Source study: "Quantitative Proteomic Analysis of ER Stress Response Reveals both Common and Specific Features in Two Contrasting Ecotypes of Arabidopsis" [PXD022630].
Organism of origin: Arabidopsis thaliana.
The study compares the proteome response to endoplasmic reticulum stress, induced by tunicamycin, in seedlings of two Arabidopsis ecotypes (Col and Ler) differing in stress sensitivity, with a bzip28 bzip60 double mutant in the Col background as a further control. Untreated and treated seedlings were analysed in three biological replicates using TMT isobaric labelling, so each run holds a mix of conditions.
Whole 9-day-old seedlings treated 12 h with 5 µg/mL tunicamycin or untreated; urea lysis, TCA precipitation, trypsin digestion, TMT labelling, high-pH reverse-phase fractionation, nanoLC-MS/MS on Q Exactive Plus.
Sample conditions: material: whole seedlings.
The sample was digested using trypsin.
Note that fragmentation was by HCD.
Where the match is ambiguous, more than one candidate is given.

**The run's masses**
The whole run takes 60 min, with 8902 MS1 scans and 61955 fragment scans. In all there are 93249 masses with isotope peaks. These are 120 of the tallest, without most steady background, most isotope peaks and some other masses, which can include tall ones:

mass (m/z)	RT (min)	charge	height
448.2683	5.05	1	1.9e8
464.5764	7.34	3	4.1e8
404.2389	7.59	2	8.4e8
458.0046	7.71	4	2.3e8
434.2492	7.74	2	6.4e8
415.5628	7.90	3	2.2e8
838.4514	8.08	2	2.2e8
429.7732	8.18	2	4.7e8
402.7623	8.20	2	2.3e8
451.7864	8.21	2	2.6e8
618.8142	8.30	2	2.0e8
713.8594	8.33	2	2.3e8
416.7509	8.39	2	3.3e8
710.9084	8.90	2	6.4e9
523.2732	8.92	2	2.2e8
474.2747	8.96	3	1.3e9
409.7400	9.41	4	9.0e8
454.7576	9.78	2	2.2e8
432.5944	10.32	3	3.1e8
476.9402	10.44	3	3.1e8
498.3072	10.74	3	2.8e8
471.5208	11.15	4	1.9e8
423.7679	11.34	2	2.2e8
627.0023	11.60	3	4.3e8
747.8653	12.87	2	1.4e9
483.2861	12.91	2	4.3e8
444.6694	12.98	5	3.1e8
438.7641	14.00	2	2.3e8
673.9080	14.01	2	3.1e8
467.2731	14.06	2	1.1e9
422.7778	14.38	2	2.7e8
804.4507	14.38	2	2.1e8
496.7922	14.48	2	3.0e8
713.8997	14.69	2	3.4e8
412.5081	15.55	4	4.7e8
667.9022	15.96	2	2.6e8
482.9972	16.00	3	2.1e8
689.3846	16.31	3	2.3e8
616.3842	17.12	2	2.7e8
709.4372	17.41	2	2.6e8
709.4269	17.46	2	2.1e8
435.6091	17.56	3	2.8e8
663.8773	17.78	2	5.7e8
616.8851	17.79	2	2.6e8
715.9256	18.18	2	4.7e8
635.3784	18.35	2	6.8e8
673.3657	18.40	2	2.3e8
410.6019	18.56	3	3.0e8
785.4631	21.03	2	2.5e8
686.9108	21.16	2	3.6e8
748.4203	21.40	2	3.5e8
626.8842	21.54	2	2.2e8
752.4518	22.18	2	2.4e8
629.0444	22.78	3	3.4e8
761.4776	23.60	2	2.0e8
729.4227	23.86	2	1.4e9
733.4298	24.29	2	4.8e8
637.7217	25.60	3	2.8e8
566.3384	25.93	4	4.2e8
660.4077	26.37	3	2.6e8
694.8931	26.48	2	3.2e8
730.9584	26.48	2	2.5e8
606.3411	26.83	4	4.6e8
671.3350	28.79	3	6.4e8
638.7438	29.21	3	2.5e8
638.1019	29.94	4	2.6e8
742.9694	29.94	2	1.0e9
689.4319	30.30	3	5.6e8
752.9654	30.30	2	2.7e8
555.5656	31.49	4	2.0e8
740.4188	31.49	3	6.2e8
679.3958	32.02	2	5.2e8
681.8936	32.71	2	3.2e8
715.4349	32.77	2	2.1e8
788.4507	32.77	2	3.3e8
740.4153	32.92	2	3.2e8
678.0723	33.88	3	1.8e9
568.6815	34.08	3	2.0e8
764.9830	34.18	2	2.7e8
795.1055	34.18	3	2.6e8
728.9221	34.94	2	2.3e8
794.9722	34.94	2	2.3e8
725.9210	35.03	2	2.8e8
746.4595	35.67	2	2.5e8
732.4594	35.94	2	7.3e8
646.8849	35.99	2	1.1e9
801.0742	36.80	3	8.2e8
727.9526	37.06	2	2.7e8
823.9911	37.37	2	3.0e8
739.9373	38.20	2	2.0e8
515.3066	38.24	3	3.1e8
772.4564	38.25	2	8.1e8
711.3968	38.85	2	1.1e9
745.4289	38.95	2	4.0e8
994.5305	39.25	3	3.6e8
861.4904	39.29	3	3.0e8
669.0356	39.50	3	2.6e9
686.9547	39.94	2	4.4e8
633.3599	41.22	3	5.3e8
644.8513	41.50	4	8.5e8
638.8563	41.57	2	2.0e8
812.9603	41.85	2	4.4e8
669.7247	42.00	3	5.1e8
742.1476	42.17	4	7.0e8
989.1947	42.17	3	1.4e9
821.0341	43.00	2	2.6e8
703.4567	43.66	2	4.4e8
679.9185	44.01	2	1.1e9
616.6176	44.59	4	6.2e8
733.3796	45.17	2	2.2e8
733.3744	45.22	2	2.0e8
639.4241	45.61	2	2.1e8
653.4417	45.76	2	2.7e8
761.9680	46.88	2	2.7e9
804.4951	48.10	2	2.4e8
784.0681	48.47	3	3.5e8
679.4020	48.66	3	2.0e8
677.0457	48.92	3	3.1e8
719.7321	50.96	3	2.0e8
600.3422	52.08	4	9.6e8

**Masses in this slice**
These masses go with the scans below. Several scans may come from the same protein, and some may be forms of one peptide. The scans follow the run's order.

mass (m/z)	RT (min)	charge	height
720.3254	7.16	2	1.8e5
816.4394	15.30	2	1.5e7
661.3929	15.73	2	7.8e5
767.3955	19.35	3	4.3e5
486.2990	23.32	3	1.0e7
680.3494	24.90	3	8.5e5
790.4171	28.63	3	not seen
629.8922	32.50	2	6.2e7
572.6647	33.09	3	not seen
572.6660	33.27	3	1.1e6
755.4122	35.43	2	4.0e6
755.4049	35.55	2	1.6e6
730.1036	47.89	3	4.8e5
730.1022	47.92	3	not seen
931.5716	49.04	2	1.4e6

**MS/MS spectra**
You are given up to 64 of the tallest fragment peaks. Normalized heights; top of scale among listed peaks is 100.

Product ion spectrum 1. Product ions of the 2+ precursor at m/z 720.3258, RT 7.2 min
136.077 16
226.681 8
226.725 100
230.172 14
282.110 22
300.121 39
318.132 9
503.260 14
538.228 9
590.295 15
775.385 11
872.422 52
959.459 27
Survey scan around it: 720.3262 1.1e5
Peaks accounted for:
503.260 y5
590.295 y6
775.385 y8
872.422 y9
959.459 y10
318.132 b3
300.121 b3-H2O
136.077 Imm-Y
ID: [Acetyl]-SSTYSPGQSPGSSR
Reliability: 90%
Protein: Uncharacterized protein T2E22.10 (T2E22.10, Q9C7B2)

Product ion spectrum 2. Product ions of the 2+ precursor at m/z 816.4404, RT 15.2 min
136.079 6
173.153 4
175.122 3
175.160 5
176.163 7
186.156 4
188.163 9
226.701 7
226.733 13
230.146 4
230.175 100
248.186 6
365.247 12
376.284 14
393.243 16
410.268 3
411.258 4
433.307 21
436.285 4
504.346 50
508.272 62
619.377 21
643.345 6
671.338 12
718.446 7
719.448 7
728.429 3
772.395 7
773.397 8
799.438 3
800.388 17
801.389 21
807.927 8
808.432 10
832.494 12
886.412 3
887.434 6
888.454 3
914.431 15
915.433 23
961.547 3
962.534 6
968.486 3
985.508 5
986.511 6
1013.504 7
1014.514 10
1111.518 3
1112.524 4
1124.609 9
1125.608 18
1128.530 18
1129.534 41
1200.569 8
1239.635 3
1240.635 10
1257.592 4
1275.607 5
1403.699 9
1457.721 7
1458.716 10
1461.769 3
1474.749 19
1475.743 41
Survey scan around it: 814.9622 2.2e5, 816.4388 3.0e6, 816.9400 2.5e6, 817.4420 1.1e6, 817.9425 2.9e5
Peaks accounted for:
376.284 y1
433.307 y2
504.346 y3
619.377 y4
718.446 y5
832.494 y6
961.547 y7
1124.609 y8
1239.635 y9
393.243 b1
508.272 b2
671.338 b3
800.388 b4
914.431 b5
1013.504 b6
1128.530 b7
365.247 a1
643.345 a3
772.395 a4
985.508 a6
807.927 p-NH3 2+
136.079 Imm-Y
230.175 intact tag
808.432 p-NH3 2+ isotope
ID: [TMT6plex]-YDYENVDAGK[TMT6plex]
Reliability: 99%
Protein: Probable phosphoglucomutase, cytoplasmic 1 (At1g23190, O49299)

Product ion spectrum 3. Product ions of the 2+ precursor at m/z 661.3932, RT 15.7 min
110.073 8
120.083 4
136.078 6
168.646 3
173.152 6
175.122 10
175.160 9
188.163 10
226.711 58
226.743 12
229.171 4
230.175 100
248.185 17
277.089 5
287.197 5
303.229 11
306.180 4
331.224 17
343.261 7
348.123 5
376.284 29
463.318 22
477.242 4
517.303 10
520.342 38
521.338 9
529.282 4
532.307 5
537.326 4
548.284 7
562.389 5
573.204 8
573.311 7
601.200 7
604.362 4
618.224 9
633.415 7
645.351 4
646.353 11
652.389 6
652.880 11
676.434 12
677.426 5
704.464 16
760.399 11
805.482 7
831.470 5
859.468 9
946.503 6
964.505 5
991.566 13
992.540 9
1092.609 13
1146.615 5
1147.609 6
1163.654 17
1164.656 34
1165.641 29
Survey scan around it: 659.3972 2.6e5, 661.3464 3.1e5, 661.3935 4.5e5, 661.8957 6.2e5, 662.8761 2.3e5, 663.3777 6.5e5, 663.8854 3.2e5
Peaks accounted for:
376.284 y1
463.318 y2
562.389 y3
676.434 y4
805.482 y5
991.566 y6
331.224 b1
517.303 b2
646.353 b3
760.399 b4
859.468 b5
946.503 b6
303.229 a1
831.470 a5
652.389 p-H2O 2+
652.880 p-NH3 2+
230.175 intact tag
677.426 y4 isotope
ID: [TMT6plex]-TWENVSK[TMT6plex]
Reliability: 99%
Protein: BTB/POZ domain-containing protein At1g30440 (At1g30440, Q9S9Q9)

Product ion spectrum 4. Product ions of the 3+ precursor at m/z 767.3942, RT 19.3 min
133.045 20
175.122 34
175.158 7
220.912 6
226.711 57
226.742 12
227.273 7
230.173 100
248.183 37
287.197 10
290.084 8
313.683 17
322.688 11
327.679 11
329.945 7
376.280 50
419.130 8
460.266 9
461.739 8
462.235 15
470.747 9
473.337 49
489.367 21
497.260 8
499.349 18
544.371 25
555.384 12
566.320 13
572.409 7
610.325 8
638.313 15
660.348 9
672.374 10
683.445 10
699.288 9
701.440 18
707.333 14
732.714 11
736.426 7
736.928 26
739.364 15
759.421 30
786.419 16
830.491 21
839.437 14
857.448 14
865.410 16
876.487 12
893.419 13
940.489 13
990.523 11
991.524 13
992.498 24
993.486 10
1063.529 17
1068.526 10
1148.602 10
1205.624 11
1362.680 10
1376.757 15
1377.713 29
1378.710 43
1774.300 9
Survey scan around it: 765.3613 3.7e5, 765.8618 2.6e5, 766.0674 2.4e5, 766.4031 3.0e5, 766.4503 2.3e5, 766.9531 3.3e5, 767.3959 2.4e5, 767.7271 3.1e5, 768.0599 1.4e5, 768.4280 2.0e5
Peaks accounted for: no assignments
ID: unknown

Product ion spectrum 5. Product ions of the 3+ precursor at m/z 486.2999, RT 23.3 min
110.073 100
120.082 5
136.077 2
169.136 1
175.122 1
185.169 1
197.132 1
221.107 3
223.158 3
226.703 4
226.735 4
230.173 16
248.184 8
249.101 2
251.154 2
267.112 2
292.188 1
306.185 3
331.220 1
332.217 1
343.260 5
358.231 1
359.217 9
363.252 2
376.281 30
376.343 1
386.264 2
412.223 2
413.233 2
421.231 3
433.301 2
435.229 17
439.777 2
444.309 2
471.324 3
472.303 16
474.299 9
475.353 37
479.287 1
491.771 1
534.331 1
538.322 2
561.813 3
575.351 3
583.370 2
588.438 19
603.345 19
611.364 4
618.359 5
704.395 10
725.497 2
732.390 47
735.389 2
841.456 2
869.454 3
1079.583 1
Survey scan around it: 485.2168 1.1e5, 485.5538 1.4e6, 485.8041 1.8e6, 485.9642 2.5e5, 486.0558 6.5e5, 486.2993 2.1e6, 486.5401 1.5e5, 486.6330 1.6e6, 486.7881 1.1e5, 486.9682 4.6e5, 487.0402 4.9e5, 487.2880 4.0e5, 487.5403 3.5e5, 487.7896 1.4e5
Peaks accounted for:
376.281 y1
475.353 y2
588.438 y3
725.497 y4
363.252 y4 2+
359.217 b1
472.303 b2
603.345 b3
732.390 b4
869.454 b5
435.229 b5 2+
491.771 b6 2+
331.220 a1
444.309 a2
575.351 a3
704.395 a4
841.456 a5
223.158 internal-HL-CO
249.101 internal-EH-H2O
251.154 internal-HL
267.112 internal-EH
110.073 Imm-H
230.173 intact tag
ID: [TMT6plex]-ELMEHLVK[TMT6plex]
Reliability: 99%
Protein: Probable phosphoglucomutase, cytoplasmic 1 (At1g23190, O49299)

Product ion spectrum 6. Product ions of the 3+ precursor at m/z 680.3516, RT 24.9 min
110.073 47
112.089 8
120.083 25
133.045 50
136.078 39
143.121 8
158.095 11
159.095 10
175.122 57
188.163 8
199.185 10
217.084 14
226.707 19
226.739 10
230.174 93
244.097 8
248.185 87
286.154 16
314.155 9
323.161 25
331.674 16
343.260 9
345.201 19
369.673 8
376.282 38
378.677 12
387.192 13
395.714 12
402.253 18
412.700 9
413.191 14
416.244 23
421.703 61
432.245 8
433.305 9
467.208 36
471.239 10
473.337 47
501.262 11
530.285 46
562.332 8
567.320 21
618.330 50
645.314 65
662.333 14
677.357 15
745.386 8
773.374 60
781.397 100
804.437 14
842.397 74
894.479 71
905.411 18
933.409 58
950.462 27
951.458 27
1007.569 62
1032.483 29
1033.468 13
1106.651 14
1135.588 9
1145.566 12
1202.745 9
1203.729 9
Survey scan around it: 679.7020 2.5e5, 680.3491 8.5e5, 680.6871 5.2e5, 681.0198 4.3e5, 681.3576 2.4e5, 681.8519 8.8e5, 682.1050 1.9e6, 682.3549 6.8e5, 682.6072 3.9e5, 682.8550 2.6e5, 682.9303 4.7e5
Peaks accounted for:
175.122 y1
402.253 y3
618.330 y5
781.397 y6
894.479 y7
1007.569 y8
345.201 b1
416.244 b2
530.285 b3
645.314 b4
773.374 b5
933.409 b6
1032.483 b7
1145.566 b8
158.095 y1-NH3
286.154 y2-NH3
745.386 a5
905.411 a6
217.084 internal-SE
244.097 internal-DQ
501.262 internal-QC[Carbamidomethyl]VL
112.089 Imm-R-NH3
133.045 Imm-C(cam)
136.078 Imm-Y
230.174 intact tag
ID: [TMT6plex]-DANDQC[Carbamidomethyl]VLLYSEVQR
Reliability: 99%
Protein: Kinesin-like protein KIN-14A (KIN14A, Q9LX99)

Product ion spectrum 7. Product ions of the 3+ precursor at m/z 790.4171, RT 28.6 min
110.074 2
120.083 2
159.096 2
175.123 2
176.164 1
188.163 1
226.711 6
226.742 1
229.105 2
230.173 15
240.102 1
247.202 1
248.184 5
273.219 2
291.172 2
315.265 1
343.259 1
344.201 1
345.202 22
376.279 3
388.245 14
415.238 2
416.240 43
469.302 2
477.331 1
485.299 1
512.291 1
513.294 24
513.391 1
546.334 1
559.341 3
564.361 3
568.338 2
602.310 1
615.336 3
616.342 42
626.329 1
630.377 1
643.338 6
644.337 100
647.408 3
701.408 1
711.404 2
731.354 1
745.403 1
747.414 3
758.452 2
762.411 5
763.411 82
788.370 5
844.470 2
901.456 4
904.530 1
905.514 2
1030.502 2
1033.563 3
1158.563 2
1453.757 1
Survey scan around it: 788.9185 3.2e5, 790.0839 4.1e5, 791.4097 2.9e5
Peaks accounted for:
376.279 y1
477.331 y2
564.361 y3
711.404 y4
602.310 b3
731.354 b4
788.370 b5
901.456 b6
1030.502 b7
1158.563 b8
647.408 y4-CH4SO
904.530 y7-CH4SO
230.173 intact tag
ID: [TMT6plex]-EQDEGLEQLEGTVM[Oxidation]STK[TMT6plex] as its M+1 isotope
Reliability: 90%
Protein: Syntaxin-51 (SYP51, Q9SA23)

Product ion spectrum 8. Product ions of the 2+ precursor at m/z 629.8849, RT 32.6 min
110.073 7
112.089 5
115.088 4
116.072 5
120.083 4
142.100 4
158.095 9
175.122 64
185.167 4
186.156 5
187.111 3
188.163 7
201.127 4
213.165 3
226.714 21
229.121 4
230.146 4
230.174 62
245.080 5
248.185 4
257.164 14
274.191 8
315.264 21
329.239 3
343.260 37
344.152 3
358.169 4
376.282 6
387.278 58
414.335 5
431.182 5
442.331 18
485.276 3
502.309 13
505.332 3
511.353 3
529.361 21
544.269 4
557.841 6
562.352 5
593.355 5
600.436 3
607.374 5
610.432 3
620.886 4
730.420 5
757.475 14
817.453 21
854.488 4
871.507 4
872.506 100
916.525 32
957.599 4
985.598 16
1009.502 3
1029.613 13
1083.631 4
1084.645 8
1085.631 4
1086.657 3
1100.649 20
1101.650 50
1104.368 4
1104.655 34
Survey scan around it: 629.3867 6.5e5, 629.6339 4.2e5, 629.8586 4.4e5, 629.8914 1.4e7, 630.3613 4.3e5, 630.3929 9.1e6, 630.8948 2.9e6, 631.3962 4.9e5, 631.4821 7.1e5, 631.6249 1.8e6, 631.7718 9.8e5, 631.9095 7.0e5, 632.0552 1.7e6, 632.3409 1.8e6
Peaks accounted for:
175.122 y1
274.191 y2
387.278 y3
502.309 y4
730.420 y6
817.453 y7
916.525 y8
343.260 b1
442.331 b2
529.361 b3
757.475 b5
872.506 b6
985.598 b7
158.095 y1-NH3
257.164 y2-NH3
485.276 y4-NH3
511.353 b3-H2O
854.488 b6-H2O
315.264 a1
414.335 a2
957.599 a7
620.886 p-H2O 2+
185.167 internal-IV-CO
187.111 internal-VS
201.127 internal-VE-CO
213.165 internal-IV
229.121 internal-VE
245.080 internal-ED
344.152 internal-VED
358.169 internal-EDI
431.182 internal-SVED
112.089 Imm-R-NH3
230.174 intact tag
ID: [TMT6plex]-LVSVEDIVR
Reliability: 99%
Protein: Probable phosphoglucomutase, cytoplasmic 1 (At1g23190, O49299)

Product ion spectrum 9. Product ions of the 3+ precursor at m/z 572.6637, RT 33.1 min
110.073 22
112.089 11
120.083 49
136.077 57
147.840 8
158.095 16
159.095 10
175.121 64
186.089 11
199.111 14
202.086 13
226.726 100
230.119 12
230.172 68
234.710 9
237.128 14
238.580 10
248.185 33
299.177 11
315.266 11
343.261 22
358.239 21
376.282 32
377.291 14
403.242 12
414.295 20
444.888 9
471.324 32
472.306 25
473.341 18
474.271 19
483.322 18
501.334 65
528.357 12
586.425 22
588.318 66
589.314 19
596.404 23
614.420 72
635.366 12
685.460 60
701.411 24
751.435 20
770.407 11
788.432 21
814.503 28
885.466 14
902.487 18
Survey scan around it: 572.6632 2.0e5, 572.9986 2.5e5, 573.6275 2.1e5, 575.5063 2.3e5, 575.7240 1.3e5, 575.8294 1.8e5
Peaks accounted for:
175.121 y1
403.242 y3
474.271 y4
588.318 y5
701.411 y6
788.432 y7
902.487 y8
343.261 b1
414.295 b2
501.334 b3
614.420 b4
685.460 b5
814.503 b6
158.095 y1-NH3
770.407 y7-H2O
885.466 y8-NH3
483.322 b3-H2O
596.404 b4-H2O
315.266 a1
473.341 a3
586.425 a4
186.089 internal-NA
202.086 internal-NS
299.177 internal-LNA
112.089 Imm-R-NH3
230.172 intact tag
589.314 y5 isotope
ID: [TMT6plex]-LASLAENSLNAVER
Reliability: 99%
Protein: ABC transporter C family member 2 (ABCC2, Q42093)

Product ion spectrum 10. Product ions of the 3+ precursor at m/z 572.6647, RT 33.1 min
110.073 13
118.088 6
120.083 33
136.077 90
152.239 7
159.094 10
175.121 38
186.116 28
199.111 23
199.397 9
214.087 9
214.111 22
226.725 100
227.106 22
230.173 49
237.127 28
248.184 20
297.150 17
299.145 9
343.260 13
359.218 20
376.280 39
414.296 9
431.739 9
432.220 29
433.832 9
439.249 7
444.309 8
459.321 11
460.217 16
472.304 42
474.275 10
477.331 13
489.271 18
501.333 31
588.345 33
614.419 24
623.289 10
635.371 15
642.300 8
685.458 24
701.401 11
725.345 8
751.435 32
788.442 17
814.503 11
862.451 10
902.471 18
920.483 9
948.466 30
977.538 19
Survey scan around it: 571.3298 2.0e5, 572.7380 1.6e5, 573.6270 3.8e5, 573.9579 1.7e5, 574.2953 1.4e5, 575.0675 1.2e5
The same precursor as scan 9 and at about the same time. The peaks in common include scan 9's b3, b4, b5, b6, y1, y4, y6 and y7.
Peaks accounted for:
175.121 y1
474.275 y4
701.401 y6
788.442 y7
343.260 b1
414.296 b2
501.333 b3
614.419 b4
685.458 b5
814.503 b6
230.173 intact tag
ID: [TMT6plex]-LASLAENSLNAVER
Reliability: 99%
Protein: ABC transporter C family member 2 (ABCC2, Q42093)

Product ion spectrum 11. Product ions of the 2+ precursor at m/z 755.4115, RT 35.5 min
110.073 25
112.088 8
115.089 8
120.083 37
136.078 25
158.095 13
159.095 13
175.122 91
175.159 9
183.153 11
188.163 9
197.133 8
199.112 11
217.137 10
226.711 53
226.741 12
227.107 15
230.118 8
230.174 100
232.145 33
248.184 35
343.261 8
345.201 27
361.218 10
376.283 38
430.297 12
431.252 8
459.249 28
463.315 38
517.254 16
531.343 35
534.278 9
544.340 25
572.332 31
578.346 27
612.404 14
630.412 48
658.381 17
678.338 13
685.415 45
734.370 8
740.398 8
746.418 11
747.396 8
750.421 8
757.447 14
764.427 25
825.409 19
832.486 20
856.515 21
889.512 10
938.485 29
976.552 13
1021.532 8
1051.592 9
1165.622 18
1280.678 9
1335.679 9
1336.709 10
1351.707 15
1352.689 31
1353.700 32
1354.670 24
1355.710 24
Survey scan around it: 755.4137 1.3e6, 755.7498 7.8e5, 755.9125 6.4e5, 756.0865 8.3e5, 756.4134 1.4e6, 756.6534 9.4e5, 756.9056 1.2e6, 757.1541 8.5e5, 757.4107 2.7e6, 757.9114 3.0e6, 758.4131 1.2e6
Peaks accounted for:
175.122 y1
534.278 y4
678.338 y6
825.409 y7
938.485 y8
1051.592 y9
1165.622 y10
345.201 b1
459.249 b2
572.332 b3
685.415 b4
832.486 b5
889.512 b6
976.552 b7
1335.679 b10
158.095 y1-NH3
517.254 y4-NH3
431.252 a2
544.340 a3
746.418 p-H2O 2+
112.088 Imm-R-NH3
120.083 Imm-F
230.174 intact tag
ID: [TMT6plex]-DNILFGSPFDR
Reliability: 99%
Protein: ABC transporter C family member 2 (ABCC2, Q42093)

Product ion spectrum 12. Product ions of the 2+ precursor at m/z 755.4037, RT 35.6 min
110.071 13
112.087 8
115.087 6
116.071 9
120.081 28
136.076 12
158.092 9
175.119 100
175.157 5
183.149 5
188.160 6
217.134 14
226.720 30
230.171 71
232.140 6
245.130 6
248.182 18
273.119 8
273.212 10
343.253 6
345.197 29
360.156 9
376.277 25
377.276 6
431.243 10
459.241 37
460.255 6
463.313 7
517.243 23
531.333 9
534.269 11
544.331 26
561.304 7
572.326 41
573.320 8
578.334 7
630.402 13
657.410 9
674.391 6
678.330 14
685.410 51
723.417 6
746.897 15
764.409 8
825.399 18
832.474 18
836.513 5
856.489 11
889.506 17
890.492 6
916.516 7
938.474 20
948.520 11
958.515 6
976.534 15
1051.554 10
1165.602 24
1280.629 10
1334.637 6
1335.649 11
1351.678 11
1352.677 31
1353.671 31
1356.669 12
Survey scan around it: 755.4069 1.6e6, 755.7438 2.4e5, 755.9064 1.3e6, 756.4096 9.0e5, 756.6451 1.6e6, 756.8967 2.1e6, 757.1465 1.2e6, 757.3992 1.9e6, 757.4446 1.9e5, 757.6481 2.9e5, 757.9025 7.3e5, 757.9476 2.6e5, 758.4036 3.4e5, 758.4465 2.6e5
Same precursor as scan 11 and at about the same time. The peaks in common include scan 11's b6, b7, y1, y4, y6, y7, y8 and y10.
Peaks accounted for:
175.119 y1
534.269 y4
678.330 y6
825.399 y7
938.474 y8
1051.554 y9
1165.602 y10
345.197 b1
459.241 b2
572.326 b3
685.410 b4
832.474 b5
889.506 b6
976.534 b7
158.092 y1-NH3
273.119 y2-NH3
517.243 y4-NH3
958.515 b7-H2O
431.243 a2
544.331 a3
657.410 a4
217.134 internal-PF-CO
245.130 internal-PF
360.156 internal-PFD
112.087 Imm-R-NH3
120.081 Imm-F
230.171 intact tag
573.320 b3 isotope
ID: [TMT6plex]-DNILFGSPFDR
Reliability: 99%
Protein: ABC transporter C family member 2 (ABCC2, Q42093)

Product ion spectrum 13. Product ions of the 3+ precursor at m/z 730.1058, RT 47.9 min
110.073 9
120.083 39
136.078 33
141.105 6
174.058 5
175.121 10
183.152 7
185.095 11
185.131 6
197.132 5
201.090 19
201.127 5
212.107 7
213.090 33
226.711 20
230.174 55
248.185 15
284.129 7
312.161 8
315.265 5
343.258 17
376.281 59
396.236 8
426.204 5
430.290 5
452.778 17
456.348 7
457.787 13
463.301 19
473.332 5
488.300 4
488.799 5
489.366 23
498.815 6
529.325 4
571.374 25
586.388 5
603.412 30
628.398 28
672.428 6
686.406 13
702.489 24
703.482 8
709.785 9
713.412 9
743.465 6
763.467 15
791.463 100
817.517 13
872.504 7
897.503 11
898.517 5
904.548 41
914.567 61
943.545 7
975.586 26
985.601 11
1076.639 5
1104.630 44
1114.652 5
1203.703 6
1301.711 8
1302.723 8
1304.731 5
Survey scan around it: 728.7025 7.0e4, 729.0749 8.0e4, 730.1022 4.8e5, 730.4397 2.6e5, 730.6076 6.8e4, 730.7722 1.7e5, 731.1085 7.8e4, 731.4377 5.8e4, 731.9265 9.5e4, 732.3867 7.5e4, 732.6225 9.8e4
Peaks accounted for:
376.281 y1
489.366 y2
603.412 y3
702.489 y4
817.517 y5
914.567 y6
457.787 y6 2+
985.601 y7
343.258 b1
456.348 b2
571.374 b3
628.398 b4
791.463 b5
904.548 b6
975.586 b7
1104.630 b8
1203.703 b9
586.388 y3-NH3
315.265 a1
763.467 a5
1076.639 a8
185.095 internal-PD-CO
185.131 internal-LA
201.090 internal-AE
213.090 internal-PD
284.129 internal-APD
312.161 internal-PDV
426.204 internal-PDVN
136.078 Imm-Y
230.174 intact tag
703.482 y4 isotope
ID: [TMT6plex]-LIDGYLAEVAPDVNLK[TMT6plex]
Reliability: 99%
Protein: BTB/POZ domain-containing protein At1g30440 (At1g30440, Q9S9Q9)

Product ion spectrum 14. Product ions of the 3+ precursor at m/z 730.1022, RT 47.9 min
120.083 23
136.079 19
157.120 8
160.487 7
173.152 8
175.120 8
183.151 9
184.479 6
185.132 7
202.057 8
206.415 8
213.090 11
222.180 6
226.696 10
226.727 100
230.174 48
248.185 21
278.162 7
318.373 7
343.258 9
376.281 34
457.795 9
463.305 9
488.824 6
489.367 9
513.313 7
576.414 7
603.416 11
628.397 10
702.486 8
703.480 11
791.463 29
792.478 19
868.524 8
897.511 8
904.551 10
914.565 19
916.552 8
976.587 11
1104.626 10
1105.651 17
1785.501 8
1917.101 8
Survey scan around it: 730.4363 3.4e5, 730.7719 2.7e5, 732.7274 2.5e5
Same precursor as scan 13 and at about the same time. Recurring here: that scan's b5, b6, b8, y1, y2, y3, y4 and y6.
Peaks accounted for:
376.281 y1
489.367 y2
603.416 y3
702.486 y4
914.565 y6
343.258 b1
628.397 b4
791.463 b5
904.551 b6
1104.626 b8
136.079 Imm-Y
230.174 intact tag
792.478 b5 isotope
ID: [TMT6plex]-LIDGYLAEVAPDVNLK[TMT6plex]
Reliability: 99%
Protein: BTB/POZ domain-containing protein At1g30440 (At1g30440, Q9S9Q9)

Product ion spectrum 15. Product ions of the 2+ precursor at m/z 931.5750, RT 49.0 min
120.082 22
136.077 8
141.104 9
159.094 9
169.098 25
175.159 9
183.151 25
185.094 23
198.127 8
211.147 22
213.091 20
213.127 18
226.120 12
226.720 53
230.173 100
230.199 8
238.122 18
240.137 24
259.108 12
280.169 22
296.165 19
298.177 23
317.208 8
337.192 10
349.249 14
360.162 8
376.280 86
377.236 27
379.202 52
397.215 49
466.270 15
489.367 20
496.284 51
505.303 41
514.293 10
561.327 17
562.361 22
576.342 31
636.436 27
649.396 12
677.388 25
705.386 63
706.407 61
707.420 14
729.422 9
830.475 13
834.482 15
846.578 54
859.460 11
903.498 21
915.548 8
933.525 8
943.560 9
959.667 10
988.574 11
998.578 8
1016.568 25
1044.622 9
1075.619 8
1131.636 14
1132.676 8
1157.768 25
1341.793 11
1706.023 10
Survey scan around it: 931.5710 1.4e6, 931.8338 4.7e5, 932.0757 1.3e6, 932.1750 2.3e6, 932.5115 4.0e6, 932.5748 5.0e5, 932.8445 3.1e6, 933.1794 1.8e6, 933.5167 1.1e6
Peaks accounted for:
376.280 y1
489.367 y2
636.436 y3
846.578 y5
959.667 y6
1157.768 y8
505.303 b2
576.342 b3
705.386 b4
903.498 b6
1016.568 b7
998.578 b7-H2O
349.249 a1
677.388 a4
988.574 a7
120.082 Imm-F
230.173 intact tag
ID: [TMT6plex]-FQAEPTLPIFLK[TMT6plex]
Reliability: 99%
Protein: ABC transporter G family member 22 (ABCG22, Q93YS4)

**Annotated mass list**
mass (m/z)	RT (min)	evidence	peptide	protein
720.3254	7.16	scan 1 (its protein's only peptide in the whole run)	[Acetyl]-SSTYSPGQSPGSSR	T2E22.10 (rests on one peptide)
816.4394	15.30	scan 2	[TMT6plex]-YDYENVDAGK[TMT6plex]	At1g23190
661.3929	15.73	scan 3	[TMT6plex]-TWENVSK[TMT6plex]	At1g30440
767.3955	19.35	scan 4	unknown	-
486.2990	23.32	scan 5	[TMT6plex]-ELMEHLVK[TMT6plex]	At1g23190
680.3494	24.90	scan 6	[TMT6plex]-DANDQC[Carbamidomethyl]VLLYSEVQR	KIN14A
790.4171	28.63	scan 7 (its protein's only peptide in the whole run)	[TMT6plex]-EQDEGLEQLEGTVM[Oxidation]STK[TMT6plex] as its M+1 isotope	SYP51 (rests on one peptide)
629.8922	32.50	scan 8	[TMT6plex]-LVSVEDIVR	At1g23190
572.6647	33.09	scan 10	[TMT6plex]-LASLAENSLNAVER	ABCC2
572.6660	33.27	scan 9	[TMT6plex]-LASLAENSLNAVER	ABCC2
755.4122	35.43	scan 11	[TMT6plex]-DNILFGSPFDR	ABCC2
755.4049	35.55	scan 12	[TMT6plex]-DNILFGSPFDR	ABCC2
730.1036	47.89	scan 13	[TMT6plex]-LIDGYLAEVAPDVNLK[TMT6plex]	At1g30440
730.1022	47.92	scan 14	[TMT6plex]-LIDGYLAEVAPDVNLK[TMT6plex]	At1g30440
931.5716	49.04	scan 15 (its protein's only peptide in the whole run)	[TMT6plex]-FQAEPTLPIFLK[TMT6plex]	ABCG22 (rests on one peptide)

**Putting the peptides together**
- Scans 2, 5 and 8: 3 peptides of Probable phosphoglucomutase, cytoplasmic 1 (At1g23190, O49299). These scans cover residues 426-434, 448-457 and 460-467 of its 583 residues.
- Scans 3, 13 and 14: 2 peptides of BTB/POZ domain-containing protein At1g30440 (At1g30440, Q9S9Q9). These scans cover residues 411-426 and 605-611 of its 665 residues.
- Scans 9, 10, 11 and 12: 2 peptides of ABC transporter C family member 2 (ABCC2, Q42093). These scans cover residues 696-706 and 1199-1212 of its 1623 residues.